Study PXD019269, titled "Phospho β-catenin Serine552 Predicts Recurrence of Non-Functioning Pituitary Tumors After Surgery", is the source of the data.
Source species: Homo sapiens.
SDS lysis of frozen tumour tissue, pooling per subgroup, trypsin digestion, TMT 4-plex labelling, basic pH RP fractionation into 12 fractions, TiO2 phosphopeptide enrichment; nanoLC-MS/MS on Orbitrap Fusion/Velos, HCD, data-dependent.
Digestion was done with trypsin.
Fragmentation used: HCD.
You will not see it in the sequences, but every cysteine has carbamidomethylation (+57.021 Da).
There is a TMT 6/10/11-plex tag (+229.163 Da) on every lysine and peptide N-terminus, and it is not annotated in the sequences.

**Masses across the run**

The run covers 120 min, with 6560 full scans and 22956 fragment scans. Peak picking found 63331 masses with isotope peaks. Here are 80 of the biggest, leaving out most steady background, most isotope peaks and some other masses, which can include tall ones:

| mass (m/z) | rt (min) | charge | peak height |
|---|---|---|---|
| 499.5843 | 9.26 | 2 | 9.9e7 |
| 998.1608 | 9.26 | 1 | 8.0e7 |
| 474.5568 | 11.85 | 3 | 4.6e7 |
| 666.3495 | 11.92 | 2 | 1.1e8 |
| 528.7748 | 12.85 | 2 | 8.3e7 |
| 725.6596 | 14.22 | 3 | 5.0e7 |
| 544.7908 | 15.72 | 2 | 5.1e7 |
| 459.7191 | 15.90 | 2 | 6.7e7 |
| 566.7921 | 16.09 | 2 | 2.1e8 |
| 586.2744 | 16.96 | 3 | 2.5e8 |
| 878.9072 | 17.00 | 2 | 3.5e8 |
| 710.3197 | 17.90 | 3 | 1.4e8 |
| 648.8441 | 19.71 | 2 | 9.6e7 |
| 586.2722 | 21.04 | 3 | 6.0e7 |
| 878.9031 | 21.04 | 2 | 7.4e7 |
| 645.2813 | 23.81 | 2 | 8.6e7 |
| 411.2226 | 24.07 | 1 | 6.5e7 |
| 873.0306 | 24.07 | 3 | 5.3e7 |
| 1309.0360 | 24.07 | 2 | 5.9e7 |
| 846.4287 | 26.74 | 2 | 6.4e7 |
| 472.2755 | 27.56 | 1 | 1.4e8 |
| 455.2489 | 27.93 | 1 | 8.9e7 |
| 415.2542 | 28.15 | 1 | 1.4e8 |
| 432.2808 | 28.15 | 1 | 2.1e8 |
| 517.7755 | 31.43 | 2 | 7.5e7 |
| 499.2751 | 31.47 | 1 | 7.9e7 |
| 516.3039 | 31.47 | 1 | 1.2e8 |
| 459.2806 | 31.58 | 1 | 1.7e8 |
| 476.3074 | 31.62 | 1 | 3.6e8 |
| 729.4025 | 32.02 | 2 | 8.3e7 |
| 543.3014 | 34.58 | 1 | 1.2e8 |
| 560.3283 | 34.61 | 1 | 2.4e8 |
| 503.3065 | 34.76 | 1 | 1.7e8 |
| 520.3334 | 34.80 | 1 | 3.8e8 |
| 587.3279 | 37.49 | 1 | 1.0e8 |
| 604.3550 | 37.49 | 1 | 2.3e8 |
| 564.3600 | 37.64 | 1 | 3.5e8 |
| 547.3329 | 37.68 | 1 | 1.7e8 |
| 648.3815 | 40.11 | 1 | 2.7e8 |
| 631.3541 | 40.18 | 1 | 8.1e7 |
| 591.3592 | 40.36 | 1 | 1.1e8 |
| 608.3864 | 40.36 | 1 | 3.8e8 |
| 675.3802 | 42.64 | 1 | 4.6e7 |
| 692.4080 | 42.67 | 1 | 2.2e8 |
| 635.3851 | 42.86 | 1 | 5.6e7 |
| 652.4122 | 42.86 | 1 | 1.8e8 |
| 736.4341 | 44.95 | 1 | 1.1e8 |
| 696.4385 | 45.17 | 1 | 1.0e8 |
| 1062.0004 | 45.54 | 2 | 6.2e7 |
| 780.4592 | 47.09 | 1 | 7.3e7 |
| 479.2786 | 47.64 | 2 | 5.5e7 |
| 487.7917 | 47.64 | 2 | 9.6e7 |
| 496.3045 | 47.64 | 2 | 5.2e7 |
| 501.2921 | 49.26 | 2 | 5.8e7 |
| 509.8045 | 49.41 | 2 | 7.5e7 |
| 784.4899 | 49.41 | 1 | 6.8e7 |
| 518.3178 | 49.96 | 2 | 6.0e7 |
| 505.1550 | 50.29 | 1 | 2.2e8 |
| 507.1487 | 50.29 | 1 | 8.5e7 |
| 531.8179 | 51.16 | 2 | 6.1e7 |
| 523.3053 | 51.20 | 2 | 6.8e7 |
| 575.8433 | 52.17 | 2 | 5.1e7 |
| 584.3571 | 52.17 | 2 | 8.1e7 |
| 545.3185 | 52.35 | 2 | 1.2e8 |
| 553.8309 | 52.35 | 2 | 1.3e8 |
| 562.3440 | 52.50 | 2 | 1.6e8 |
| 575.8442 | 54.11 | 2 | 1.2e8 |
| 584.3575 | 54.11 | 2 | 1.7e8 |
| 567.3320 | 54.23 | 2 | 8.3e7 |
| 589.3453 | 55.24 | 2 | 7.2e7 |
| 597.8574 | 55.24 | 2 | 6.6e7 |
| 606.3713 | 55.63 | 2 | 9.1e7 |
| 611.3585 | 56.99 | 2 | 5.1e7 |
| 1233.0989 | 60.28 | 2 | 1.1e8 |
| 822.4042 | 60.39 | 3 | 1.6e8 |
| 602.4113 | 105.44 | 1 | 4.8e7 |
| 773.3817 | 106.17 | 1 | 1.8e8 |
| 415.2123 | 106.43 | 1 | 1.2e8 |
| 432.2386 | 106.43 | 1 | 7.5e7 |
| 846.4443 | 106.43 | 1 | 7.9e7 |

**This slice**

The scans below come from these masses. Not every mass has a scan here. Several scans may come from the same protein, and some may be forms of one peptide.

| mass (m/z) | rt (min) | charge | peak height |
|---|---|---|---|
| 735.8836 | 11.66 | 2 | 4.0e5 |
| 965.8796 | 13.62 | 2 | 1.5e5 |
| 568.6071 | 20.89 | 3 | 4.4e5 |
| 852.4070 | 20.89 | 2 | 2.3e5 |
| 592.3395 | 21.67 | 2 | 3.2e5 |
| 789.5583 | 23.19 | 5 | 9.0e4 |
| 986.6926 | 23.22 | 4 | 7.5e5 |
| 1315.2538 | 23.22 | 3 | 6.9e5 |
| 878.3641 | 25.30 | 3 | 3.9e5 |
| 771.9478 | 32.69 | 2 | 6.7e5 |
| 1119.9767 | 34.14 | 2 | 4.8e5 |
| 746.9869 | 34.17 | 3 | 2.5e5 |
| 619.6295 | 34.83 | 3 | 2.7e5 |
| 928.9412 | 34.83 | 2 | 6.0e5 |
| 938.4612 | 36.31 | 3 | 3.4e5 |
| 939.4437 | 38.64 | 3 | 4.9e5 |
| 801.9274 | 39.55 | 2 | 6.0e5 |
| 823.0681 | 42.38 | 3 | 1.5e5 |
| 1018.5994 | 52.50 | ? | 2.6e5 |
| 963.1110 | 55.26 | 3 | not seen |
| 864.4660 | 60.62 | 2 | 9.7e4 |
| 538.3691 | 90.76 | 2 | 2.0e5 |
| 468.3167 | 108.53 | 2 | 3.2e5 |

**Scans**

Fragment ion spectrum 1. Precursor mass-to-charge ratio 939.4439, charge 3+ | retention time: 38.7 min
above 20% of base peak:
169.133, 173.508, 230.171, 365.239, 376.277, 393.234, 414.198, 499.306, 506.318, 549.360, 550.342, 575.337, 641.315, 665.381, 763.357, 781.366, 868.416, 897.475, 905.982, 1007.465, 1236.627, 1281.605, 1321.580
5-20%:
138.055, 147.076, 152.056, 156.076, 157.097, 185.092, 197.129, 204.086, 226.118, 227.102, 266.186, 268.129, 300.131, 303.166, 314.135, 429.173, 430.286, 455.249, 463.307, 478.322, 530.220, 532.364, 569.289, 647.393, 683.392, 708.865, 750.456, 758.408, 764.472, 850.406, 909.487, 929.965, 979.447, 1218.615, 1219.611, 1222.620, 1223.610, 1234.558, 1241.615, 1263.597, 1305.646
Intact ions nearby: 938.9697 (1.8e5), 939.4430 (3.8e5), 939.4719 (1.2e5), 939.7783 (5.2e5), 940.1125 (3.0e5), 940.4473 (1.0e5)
Candidates, best first: {"SLS[+79.9663]PSPESSASPVPSTQPQLTEGSH": 0.90}
From: Pleckstrin homology domain-containing family A member 5 (PLEKHA5, Q9HAU0)
Labelled peaks:
mz,ion
156.076,y1
300.131,y3
429.173,y4
530.220,y5
868.416,y8
1281.605,y12
430.286,b2
781.366,b5
1007.465,b7
850.406,y8-H2O
979.447,y9-NH3
1263.597,y12-H2O
499.306,b3-H3PO4
683.392,b5-H3PO4
763.357,b5-H2O
909.487,b7-H3PO4
1234.558,b10-H2O
1241.615,b11-H3PO4
1321.580,b11-H2O
569.289,a3
314.135,int SPE
414.198,int PSTQ
230.171,tag ion

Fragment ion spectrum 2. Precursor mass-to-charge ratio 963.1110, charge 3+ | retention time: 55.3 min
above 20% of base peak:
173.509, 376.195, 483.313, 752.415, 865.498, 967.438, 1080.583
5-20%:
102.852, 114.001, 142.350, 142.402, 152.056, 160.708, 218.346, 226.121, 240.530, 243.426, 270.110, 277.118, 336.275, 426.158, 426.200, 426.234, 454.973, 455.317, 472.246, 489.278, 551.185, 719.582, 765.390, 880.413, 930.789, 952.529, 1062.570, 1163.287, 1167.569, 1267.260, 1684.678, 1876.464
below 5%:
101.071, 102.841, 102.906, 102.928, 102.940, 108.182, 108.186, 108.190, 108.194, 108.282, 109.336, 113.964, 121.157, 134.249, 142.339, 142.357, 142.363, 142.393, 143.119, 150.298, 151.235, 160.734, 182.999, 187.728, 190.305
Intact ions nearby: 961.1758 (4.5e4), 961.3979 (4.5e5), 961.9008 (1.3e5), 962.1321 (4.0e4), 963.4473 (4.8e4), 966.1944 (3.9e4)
Candidates, best first: {"GPVPGDLSQTS[+79.9663]EDQSLSDFEISNR": 0.70, "GPVPGDLSQT[+79.9663]SEDQSLSDFEISNR": 0.20}
Same sequence; the site is what is uncertain.
From: Sorting nexin-29 (SNX29, Q8TEQ0)
Labelled peaks (best match):
mz,ion
376.195,y3
489.278,y4
765.390,y6
880.413,y7
1167.569,y10
483.313,b3
752.415,b6
865.498,b7
952.529,b8
1080.583,b9
1062.570,b9-H2O
455.317,a3
270.110,int PGD
277.118,int FE
101.071,immonium Q

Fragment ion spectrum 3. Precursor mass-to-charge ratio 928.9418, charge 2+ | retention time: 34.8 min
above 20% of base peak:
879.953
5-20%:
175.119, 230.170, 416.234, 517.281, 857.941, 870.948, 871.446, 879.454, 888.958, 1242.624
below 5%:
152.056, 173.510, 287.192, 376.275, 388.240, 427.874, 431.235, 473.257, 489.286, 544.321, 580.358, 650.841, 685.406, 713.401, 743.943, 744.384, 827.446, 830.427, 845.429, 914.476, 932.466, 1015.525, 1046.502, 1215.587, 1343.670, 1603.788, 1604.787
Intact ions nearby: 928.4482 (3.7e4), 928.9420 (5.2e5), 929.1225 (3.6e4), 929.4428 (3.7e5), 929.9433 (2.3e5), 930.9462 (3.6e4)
Candidates, best first: {"GETPVNSTMS[+79.9663]IGQAR": 0.99}
From: Guanine nucleotide-binding protein G(I)/G(S)/G(O) subunit gamma-3 (GNG3, P63215)
Labelled peaks:
mz,ion
175.119,y1
431.235,y4
544.321,y5
287.192,b1
416.234,b2
517.281,b3
713.401,b5
827.446,b6
914.476,b7
1015.525,b8
744.384,y7-H3PO4
845.429,y8-H3PO4
932.466,y9-H3PO4
1046.502,y10-H3PO4
1242.624,y12-H3PO4
1343.670,y13-H3PO4
1215.587,b10-H3PO4
388.240,a2
489.286,a3
685.406,a5
879.953,precursor-H3PO4++
230.170,tag ion

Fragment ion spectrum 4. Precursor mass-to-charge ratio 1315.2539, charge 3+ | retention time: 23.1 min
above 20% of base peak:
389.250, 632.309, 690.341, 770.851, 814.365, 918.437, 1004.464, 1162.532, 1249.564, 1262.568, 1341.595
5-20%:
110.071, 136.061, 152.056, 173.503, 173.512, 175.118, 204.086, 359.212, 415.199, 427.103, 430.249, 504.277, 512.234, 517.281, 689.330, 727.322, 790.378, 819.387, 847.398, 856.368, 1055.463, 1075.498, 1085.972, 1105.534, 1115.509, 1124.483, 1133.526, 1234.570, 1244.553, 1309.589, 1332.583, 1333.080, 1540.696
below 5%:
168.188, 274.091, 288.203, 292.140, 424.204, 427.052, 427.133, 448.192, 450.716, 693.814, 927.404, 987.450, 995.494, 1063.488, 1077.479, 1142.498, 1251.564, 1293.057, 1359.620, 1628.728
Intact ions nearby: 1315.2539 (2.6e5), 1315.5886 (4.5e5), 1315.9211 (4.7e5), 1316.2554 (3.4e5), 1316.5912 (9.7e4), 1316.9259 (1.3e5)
Candidates, best first: {"EASDGTGASQEPPTTDSQEAQSPGHSSAGQEGEDTLR": 0.99}
From: Torsin-1A-interacting protein 2 (TOR1AIP2, Q8NFQ8)
Labelled peaks:
mz,ion
175.118,y1
288.203,y2
389.250,y3
504.277,y4
690.341,y6
819.387,y7
1004.464,y9
1075.498,y10
1162.532,y11
1249.564,y12
693.814,y13++
1540.696,y15
770.851,y15++
814.365,y16++
1085.972,y21++
1244.553,y24++
1293.057,y25++
1341.595,y26++
359.212,b1
430.249,b2
517.281,b3
632.309,b4
689.330,b5
790.378,b6
847.398,b7
918.437,b8
1133.526,b10
1262.568,b11
1359.620,b12
1332.583,y26-H2O++
1333.080,y26-NH3++
987.450,b9-H2O
1115.509,b10-H2O
1105.534,a10
1234.570,a11
1309.589,precursor-NH3+++
292.140,int PGH
512.234,int PPTTD
110.071,immonium H

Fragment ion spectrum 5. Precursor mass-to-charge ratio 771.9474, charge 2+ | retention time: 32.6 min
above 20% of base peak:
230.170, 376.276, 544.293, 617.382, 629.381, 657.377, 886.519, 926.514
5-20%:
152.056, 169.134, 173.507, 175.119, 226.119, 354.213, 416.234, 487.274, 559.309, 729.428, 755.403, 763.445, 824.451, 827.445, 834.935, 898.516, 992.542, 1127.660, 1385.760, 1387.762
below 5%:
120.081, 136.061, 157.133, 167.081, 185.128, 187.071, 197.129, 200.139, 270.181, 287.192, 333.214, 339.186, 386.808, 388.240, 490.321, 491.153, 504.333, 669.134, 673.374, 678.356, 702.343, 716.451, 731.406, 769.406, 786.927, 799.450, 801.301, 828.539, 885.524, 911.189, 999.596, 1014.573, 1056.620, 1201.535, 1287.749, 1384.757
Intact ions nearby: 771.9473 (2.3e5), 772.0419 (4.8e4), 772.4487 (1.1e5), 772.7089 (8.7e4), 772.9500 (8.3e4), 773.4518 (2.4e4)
Candidates, best first: {"GEAGIP[+15.9949]GVP[+15.9949]GAK": 0.75}
From: Collagen alpha-1(III) chain (COL3A1, P02461), if the peptide is right
Labelled peaks:
mz,ion
376.276,y1
504.333,y3
617.382,y4
716.451,y5
886.519,y7
999.596,y8
1056.620,y9
1127.660,y10
287.192,b1
416.234,b2
487.274,b3
544.293,b4
657.377,b5
827.445,b7
926.514,b8
388.240,a2
629.381,a5
799.450,a7
898.516,a8
230.170,tag ion

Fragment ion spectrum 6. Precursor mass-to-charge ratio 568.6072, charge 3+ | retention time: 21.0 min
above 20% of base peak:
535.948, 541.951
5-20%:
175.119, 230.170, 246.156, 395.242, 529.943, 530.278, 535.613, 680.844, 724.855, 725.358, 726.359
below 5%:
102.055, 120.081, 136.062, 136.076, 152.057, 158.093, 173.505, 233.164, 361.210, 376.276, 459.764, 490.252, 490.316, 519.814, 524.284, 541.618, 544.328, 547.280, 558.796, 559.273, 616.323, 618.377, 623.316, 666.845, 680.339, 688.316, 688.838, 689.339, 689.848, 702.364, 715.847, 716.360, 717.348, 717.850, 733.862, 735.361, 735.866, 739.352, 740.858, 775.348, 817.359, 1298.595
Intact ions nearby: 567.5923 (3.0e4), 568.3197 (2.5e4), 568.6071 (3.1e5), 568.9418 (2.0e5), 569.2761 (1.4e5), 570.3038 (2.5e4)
Candidates, best first: {"MES[+79.9663]EEGKEAR": 0.99}
From: Protein PML (PML, P29590)
Labelled peaks:
mz,ion
175.119,y1
246.156,y2
395.242,y5++
459.764,y6++
524.284,y7++
361.210,b1
490.252,b2
158.093,y1-NH3
558.796,y8-H3PO4++
623.316,y9-H3PO4++
559.273,b3-H3PO4
688.316,b4-H3PO4
817.359,b5-H3PO4
616.323,b7-H3PO4++
680.844,b8-H3PO4++
716.360,b9-H3PO4++
535.948,precursor-H3PO4+++
544.328,int EGK
102.055,immonium E
230.170,tag ion

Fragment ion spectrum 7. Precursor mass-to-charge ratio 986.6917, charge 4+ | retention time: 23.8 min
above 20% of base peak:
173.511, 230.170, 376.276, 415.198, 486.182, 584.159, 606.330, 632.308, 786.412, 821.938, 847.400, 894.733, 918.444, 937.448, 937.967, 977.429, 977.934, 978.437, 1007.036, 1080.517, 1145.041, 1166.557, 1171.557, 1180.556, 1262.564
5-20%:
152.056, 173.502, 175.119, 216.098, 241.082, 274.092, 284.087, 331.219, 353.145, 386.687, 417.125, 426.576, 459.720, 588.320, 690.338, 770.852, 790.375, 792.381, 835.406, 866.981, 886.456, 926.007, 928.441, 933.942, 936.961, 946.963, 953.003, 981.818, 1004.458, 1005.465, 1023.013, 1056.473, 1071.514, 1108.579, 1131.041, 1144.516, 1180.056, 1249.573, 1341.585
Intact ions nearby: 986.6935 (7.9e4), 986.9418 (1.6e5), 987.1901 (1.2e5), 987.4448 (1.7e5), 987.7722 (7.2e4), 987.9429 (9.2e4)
Same neutral mass as scan 4, in a different charge state. Shared peaks include scan 4's b8, b11, y1, y6, y9, y12, y15++ and y26++.
Candidates, best first: {"EASDGTGASQEPPTTDSQEAQSPGHSSAGQEGEDTLR": 0.90}
From: Torsin-1A-interacting protein 2 (TOR1AIP2, Q8NFQ8)
Labelled peaks:
mz,ion
175.119,y1
690.338,y6
1004.458,y9
1249.573,y12
770.852,y15++
978.437,y19++
1341.585,y26++
894.733,y26+++
632.308,b4
790.375,b6
847.400,b7
918.444,b8
1005.465,b9
1262.564,b11
1144.516,y11-H2O
331.219,a1
216.098,int GTG
230.170,tag ion

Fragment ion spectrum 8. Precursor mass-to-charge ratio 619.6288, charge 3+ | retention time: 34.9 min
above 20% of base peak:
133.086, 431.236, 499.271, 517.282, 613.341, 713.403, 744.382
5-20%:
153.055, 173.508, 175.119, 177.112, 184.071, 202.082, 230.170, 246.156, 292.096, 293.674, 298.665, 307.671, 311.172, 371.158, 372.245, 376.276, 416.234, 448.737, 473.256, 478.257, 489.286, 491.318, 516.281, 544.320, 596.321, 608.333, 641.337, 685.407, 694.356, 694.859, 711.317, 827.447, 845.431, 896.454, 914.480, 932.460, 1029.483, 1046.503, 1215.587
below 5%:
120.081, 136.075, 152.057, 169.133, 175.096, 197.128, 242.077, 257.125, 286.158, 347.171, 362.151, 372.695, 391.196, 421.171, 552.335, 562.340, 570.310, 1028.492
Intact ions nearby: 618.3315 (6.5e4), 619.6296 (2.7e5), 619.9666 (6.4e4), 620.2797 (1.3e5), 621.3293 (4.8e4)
The same neutral mass as scan 3, in a different charge state and at about the same time. The peaks in common include that scan's b2, b3, b5, b6, b7, y1, y4 and y5.
Candidates, best first: {"GETPVNSTMS[+79.9663]IGQAR": 0.99}
From: Guanine nucleotide-binding protein G(I)/G(S)/G(O) subunit gamma-3 (GNG3, P63215)
Labelled peaks:
mz,ion
175.119,y1
246.156,y2
431.236,y4
544.320,y5
711.317,y6
416.234,b2
517.282,b3
713.403,b5
827.447,b6
914.480,b7
613.341,y6-H3PO4
744.382,y7-H3PO4
372.695,y7-H3PO4++
845.431,y8-H3PO4
932.460,y9-H3PO4
1046.503,y10-H3PO4
499.271,b3-H2O
596.321,b4-H2O
1215.587,b10-H3PO4
489.286,a3
685.407,a5
169.133,int PV-CO
184.071,int NS-H2O
197.128,int PV
202.082,int NS
257.125,int GQA
311.172,int PVN
230.170,tag ion

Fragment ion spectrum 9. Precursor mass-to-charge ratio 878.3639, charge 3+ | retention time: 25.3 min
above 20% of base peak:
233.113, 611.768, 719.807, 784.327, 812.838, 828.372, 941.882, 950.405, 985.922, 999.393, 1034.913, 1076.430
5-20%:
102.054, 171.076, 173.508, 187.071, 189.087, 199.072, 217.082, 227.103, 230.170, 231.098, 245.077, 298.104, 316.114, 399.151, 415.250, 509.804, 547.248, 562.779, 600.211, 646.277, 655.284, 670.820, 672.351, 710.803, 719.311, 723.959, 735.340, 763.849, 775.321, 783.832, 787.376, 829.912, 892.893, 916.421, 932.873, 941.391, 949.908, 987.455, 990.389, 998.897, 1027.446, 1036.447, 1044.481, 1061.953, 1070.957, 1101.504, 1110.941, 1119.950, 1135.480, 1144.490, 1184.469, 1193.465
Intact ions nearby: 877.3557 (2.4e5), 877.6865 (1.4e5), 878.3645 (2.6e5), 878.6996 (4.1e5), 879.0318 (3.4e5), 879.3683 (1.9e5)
Candidates, best first: {"GGAAGEDEAGGPEGDPEEEDSQAET": 0.90}
From: Transforming acidic coiled-coil-containing protein 1 (TACC1, O75410)
Labelled peaks:
mz,ion
415.250,b3
672.351,b6
787.376,b7
916.421,b8
987.455,b9
1044.481,b10
1101.504,b11
102.054,y1-H2O
231.098,y2-H2O
230.170,tag ion

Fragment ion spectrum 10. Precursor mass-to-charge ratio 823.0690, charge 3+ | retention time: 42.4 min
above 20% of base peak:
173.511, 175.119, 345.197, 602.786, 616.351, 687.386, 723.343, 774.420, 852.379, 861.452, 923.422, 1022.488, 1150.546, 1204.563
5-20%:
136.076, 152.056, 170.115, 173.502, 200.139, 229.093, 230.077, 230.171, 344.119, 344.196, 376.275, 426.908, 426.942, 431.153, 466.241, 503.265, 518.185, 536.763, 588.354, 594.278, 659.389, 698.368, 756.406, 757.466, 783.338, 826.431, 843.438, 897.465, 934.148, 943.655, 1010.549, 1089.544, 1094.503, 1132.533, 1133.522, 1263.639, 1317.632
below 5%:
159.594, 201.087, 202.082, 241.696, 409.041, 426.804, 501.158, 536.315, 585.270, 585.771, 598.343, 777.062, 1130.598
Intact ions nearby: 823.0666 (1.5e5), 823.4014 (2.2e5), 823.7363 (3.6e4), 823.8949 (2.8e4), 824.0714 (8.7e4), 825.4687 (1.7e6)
Candidates, best first: {"N[+0.9840]ASLASSNNDLQVAEEQYQR": 0.99}
From: Golgin subfamily A member 3 (GOLGA3, Q08378)
Labelled peaks:
mz,ion
175.119,y1
466.241,y3
723.343,y5
852.379,y6
923.422,y7
1022.488,y8
1150.546,y9
1263.639,y10
345.197,b1
503.265,b3
616.351,b4
687.386,b5
774.420,b6
861.452,b7
1089.544,b9
1204.563,b10
1317.632,b11
1132.533,y9-H2O
1133.522,y9-NH3
598.343,b4-H2O
756.406,b6-H2O
843.438,b7-H2O
588.354,a4
659.389,a5
201.087,int AE
202.082,int SN
229.093,int NN
230.077,int ND
344.119,int NND
431.153,int SNND
136.076,immonium Y
230.171,tag ion

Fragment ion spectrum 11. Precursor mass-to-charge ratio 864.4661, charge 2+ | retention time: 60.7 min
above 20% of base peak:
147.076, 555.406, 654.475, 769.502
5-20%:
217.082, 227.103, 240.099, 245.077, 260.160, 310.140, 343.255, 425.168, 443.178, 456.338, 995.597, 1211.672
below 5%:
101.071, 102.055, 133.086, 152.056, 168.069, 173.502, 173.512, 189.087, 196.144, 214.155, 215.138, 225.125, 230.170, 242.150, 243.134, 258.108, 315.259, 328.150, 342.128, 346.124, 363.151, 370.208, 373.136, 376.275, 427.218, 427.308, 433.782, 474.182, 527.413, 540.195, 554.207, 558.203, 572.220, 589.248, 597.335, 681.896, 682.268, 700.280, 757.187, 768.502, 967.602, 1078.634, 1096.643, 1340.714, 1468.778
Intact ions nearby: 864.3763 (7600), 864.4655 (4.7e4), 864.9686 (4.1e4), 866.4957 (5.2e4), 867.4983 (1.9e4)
Candidates, best first: {"LLVVDPETDEQLQ": 0.99}
From: Na(+)/H(+) exchange regulatory cofactor NHE-RF1 (NHERF1, O14745)
Labelled peaks:
mz,ion
147.076,y1
260.160,y2
343.255,b1
456.338,b2
555.406,b3
654.475,b4
769.502,b5
995.597,b7
1096.643,b8
1211.672,b9
1340.714,b10
1468.778,b11
242.150,y2-H2O
243.134,y2-NH3
370.208,y3-H2O
1078.634,b8-H2O
315.259,a1
527.413,a3
967.602,a7
189.087,int TD-CO
217.082,int TD
227.103,int PE
240.099,int EQ-H2O
245.077,int DE
258.108,int EQ
310.140,int PET-H2O
328.150,int PET
342.128,int DPE
346.124,int ETD
373.136,int DEQ
443.178,int DPET
474.182,int TDEQ
572.220,int PETDE
700.280,int PETDEQ
101.071,immonium Q
102.055,immonium E
230.170,tag ion

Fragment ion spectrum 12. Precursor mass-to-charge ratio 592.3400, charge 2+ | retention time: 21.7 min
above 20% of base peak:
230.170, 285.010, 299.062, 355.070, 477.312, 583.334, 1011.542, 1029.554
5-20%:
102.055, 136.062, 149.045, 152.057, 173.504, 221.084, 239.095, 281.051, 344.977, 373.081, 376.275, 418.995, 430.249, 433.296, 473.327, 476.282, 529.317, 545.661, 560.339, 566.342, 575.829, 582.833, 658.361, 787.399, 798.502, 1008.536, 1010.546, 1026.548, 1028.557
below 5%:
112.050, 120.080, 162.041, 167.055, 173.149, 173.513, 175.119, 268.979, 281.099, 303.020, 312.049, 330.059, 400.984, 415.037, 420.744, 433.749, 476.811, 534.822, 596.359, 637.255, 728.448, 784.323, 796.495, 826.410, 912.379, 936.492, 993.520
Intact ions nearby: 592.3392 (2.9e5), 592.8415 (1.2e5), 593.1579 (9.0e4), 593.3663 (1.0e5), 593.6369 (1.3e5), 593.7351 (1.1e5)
Candidates, best first: none found

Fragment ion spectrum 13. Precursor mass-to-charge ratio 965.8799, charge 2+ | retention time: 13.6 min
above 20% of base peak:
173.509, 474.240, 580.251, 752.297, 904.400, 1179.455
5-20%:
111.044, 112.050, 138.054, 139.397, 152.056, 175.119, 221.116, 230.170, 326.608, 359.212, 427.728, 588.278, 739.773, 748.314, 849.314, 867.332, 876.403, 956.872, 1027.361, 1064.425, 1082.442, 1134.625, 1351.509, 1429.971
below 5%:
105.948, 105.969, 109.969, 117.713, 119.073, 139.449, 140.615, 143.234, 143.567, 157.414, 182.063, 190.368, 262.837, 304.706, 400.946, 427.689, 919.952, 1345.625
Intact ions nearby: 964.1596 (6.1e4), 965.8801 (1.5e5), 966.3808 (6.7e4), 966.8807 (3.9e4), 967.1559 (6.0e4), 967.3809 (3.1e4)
Candidates, best first: {"EDNCGVCN[+0.9840]GDGSTCR": 0.99}
From: ADAMTS-like protein 1 (ADAMTSL1, Q8N6G6)
Labelled peaks:
mz,ion
175.119,y1
580.251,y5
752.297,y7
867.332,y8
1027.361,y9
359.212,b1
474.240,b2
588.278,b3
748.314,b4
904.400,b6
1064.425,b7
1179.455,b8
1351.509,b10
849.314,y8-H2O
876.403,a6
956.872,precursor-H2O++
230.170,tag ion

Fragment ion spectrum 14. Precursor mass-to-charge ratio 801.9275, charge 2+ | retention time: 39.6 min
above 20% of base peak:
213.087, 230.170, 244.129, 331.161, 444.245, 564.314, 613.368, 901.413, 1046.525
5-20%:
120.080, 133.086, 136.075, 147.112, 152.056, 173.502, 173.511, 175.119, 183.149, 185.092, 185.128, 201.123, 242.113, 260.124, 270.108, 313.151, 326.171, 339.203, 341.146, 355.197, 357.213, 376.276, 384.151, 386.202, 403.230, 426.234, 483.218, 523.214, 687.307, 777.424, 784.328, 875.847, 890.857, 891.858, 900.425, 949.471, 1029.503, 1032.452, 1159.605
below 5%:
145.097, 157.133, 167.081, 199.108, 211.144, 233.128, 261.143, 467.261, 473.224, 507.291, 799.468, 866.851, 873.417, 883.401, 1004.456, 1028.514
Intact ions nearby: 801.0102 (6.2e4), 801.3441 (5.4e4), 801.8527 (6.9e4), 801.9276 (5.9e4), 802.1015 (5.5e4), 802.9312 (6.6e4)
Candidates, best first: unassigned

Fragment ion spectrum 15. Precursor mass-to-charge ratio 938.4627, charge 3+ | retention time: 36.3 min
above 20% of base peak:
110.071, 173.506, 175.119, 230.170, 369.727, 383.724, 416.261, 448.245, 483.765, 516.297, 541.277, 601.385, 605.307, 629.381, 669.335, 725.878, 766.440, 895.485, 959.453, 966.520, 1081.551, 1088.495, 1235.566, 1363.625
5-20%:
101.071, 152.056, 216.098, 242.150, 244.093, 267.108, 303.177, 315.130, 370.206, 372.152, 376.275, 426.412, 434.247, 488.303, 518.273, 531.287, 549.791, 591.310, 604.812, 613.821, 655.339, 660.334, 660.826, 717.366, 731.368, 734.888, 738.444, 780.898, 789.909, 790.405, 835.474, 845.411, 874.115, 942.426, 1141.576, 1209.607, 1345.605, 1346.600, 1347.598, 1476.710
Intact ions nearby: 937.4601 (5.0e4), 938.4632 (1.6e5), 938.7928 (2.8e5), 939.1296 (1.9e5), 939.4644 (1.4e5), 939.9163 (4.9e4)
Candidates, best first: {"GTQLHEAN[+0.9840]QQLQFENNAEDLQR": 0.99}
From: Spectrin alpha chain, erythrocytic 1 (SPTA1, P02549)
Labelled peaks:
mz,ion
175.119,y1
303.177,y2
416.261,y3
531.287,y4
660.334,y5
731.368,y6
845.411,y7
959.453,y8
1088.495,y9
1235.566,y10
1363.625,y11
1476.710,y12
516.297,b3
629.381,b4
766.440,b5
383.724,b5++
895.485,b6
448.245,b6++
966.520,b7
483.765,b7++
1081.551,b8
541.277,b8++
1209.607,b9
605.307,b9++
669.335,b10++
725.878,b11++
789.909,b12++
942.426,y8-NH3
1345.605,y11-H2O
1346.600,y11-NH3
660.826,b10-NH3++
717.366,b11-NH3++
780.898,b12-H2O++
488.303,a3
601.385,a4
738.444,a5
216.098,int N[+0.9840]Q-CO
242.150,int QL
244.093,int N[+0.9840]Q
267.108,int HE
315.130,int AN[+0.9840]Q
370.206,int QQL
372.152,int N[+0.9840]QQ
101.071,immonium Q
110.071,immonium H
230.170,tag ion
1347.598,y11-NH3 isotope

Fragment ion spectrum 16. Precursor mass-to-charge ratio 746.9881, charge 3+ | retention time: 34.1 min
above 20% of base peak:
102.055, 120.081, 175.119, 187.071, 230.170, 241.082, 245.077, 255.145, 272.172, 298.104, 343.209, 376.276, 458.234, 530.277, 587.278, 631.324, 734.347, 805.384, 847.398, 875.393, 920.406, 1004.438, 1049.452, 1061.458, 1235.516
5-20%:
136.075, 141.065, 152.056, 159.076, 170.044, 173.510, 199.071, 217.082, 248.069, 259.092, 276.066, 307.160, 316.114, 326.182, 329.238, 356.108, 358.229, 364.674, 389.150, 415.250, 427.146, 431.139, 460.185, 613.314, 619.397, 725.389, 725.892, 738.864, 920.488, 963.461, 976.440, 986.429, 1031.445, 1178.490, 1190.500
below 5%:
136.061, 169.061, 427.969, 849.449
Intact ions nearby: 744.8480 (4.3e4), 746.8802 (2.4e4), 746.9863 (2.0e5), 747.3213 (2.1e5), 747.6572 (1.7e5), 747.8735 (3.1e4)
Candidates, best first: {"GAGDTDEEGEEDAFEDAPR": 0.99}
From: Formin-2 (FMN2, Q9NZ56)
Labelled peaks:
mz,ion
175.119,y1
272.172,y2
343.209,y3
458.234,y4
587.278,y5
734.347,y6
805.384,y7
920.406,y8
1049.452,y9
1178.490,y10
1235.516,y11
358.229,b2
415.250,b3
530.277,b4
631.324,b5
875.393,b7
1004.438,b8
1061.458,b9
1190.500,b10
255.145,y2-NH3
326.182,y3-NH3
1031.445,y9-H2O
613.314,b5-H2O
986.429,b8-H2O
847.398,a7
976.440,a8
159.076,int EG-CO
169.061,int EG-H2O
187.071,int EG
199.071,int DT-H2O
217.082,int DT
241.082,int EE-H2O
245.077,int DE
259.092,int EE
298.104,int EEG-H2O
316.114,int EEG
431.139,int DEEG
102.055,immonium E
120.081,immonium F
230.170,tag ion

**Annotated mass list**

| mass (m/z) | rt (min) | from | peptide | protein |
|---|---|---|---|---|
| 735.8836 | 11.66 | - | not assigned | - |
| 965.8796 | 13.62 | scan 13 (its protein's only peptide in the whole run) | EDNCGVCN[+0.9840]GDGSTCR | ADAMTSL1 (rests on one peptide) |
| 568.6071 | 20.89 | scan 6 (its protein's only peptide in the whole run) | MES[+79.9663]EEGKEAR | PML (rests on one peptide) |
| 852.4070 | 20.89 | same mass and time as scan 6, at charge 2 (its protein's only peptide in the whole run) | MES[+79.9663]EEGKEAR | PML (rests on one peptide) |
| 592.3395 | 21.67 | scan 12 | not assigned | - |
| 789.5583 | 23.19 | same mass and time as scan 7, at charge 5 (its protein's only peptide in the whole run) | EASDGTGASQEPPTTDSQEAQSPGHSSAGQEGEDTLR | TOR1AIP2 (rests on one peptide) |
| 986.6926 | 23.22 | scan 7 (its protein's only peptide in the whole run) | EASDGTGASQEPPTTDSQEAQSPGHSSAGQEGEDTLR | TOR1AIP2 (rests on one peptide) |
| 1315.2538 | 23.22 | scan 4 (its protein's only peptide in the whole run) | EASDGTGASQEPPTTDSQEAQSPGHSSAGQEGEDTLR | TOR1AIP2 (rests on one peptide) |
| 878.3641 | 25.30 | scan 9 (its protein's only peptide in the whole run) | GGAAGEDEAGGPEGDPEEEDSQAET | TACC1 (rests on one peptide) |
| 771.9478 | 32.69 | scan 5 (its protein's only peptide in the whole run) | GEAGIP[+15.9949]GVP[+15.9949]GAK (uncertain) | COL3A1, if the peptide is right (rests on one peptide) |
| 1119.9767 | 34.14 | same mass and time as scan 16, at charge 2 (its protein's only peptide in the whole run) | GAGDTDEEGEEDAFEDAPR | FMN2 (rests on one peptide) |
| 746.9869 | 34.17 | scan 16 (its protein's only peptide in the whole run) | GAGDTDEEGEEDAFEDAPR | FMN2 (rests on one peptide) |
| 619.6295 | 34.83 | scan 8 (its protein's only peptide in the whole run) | GETPVNSTMS[+79.9663]IGQAR | GNG3 (rests on one peptide) |
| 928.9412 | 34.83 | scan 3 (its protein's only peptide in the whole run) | GETPVNSTMS[+79.9663]IGQAR | GNG3 (rests on one peptide) |
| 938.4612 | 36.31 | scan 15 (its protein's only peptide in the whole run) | GTQLHEAN[+0.9840]QQLQFENNAEDLQR | SPTA1 (rests on one peptide) |
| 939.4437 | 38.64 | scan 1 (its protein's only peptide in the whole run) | SLS[+79.9663]PSPESSASPVPSTQPQLTEGSH | PLEKHA5 (rests on one peptide) |
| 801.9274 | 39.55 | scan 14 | not assigned | - |
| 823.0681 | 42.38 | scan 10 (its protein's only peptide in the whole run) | N[+0.9840]ASLASSNNDLQVAEEQYQR | GOLGA3 (rests on one peptide) |
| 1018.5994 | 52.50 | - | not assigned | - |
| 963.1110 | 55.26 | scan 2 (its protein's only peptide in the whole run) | GPVPGDLSQTS[+79.9663]EDQSLSDFEISNR (site uncertain) | SNX29 (rests on one peptide) |
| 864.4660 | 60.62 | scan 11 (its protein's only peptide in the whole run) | LLVVDPETDEQLQ | NHERF1 (rests on one peptide) |
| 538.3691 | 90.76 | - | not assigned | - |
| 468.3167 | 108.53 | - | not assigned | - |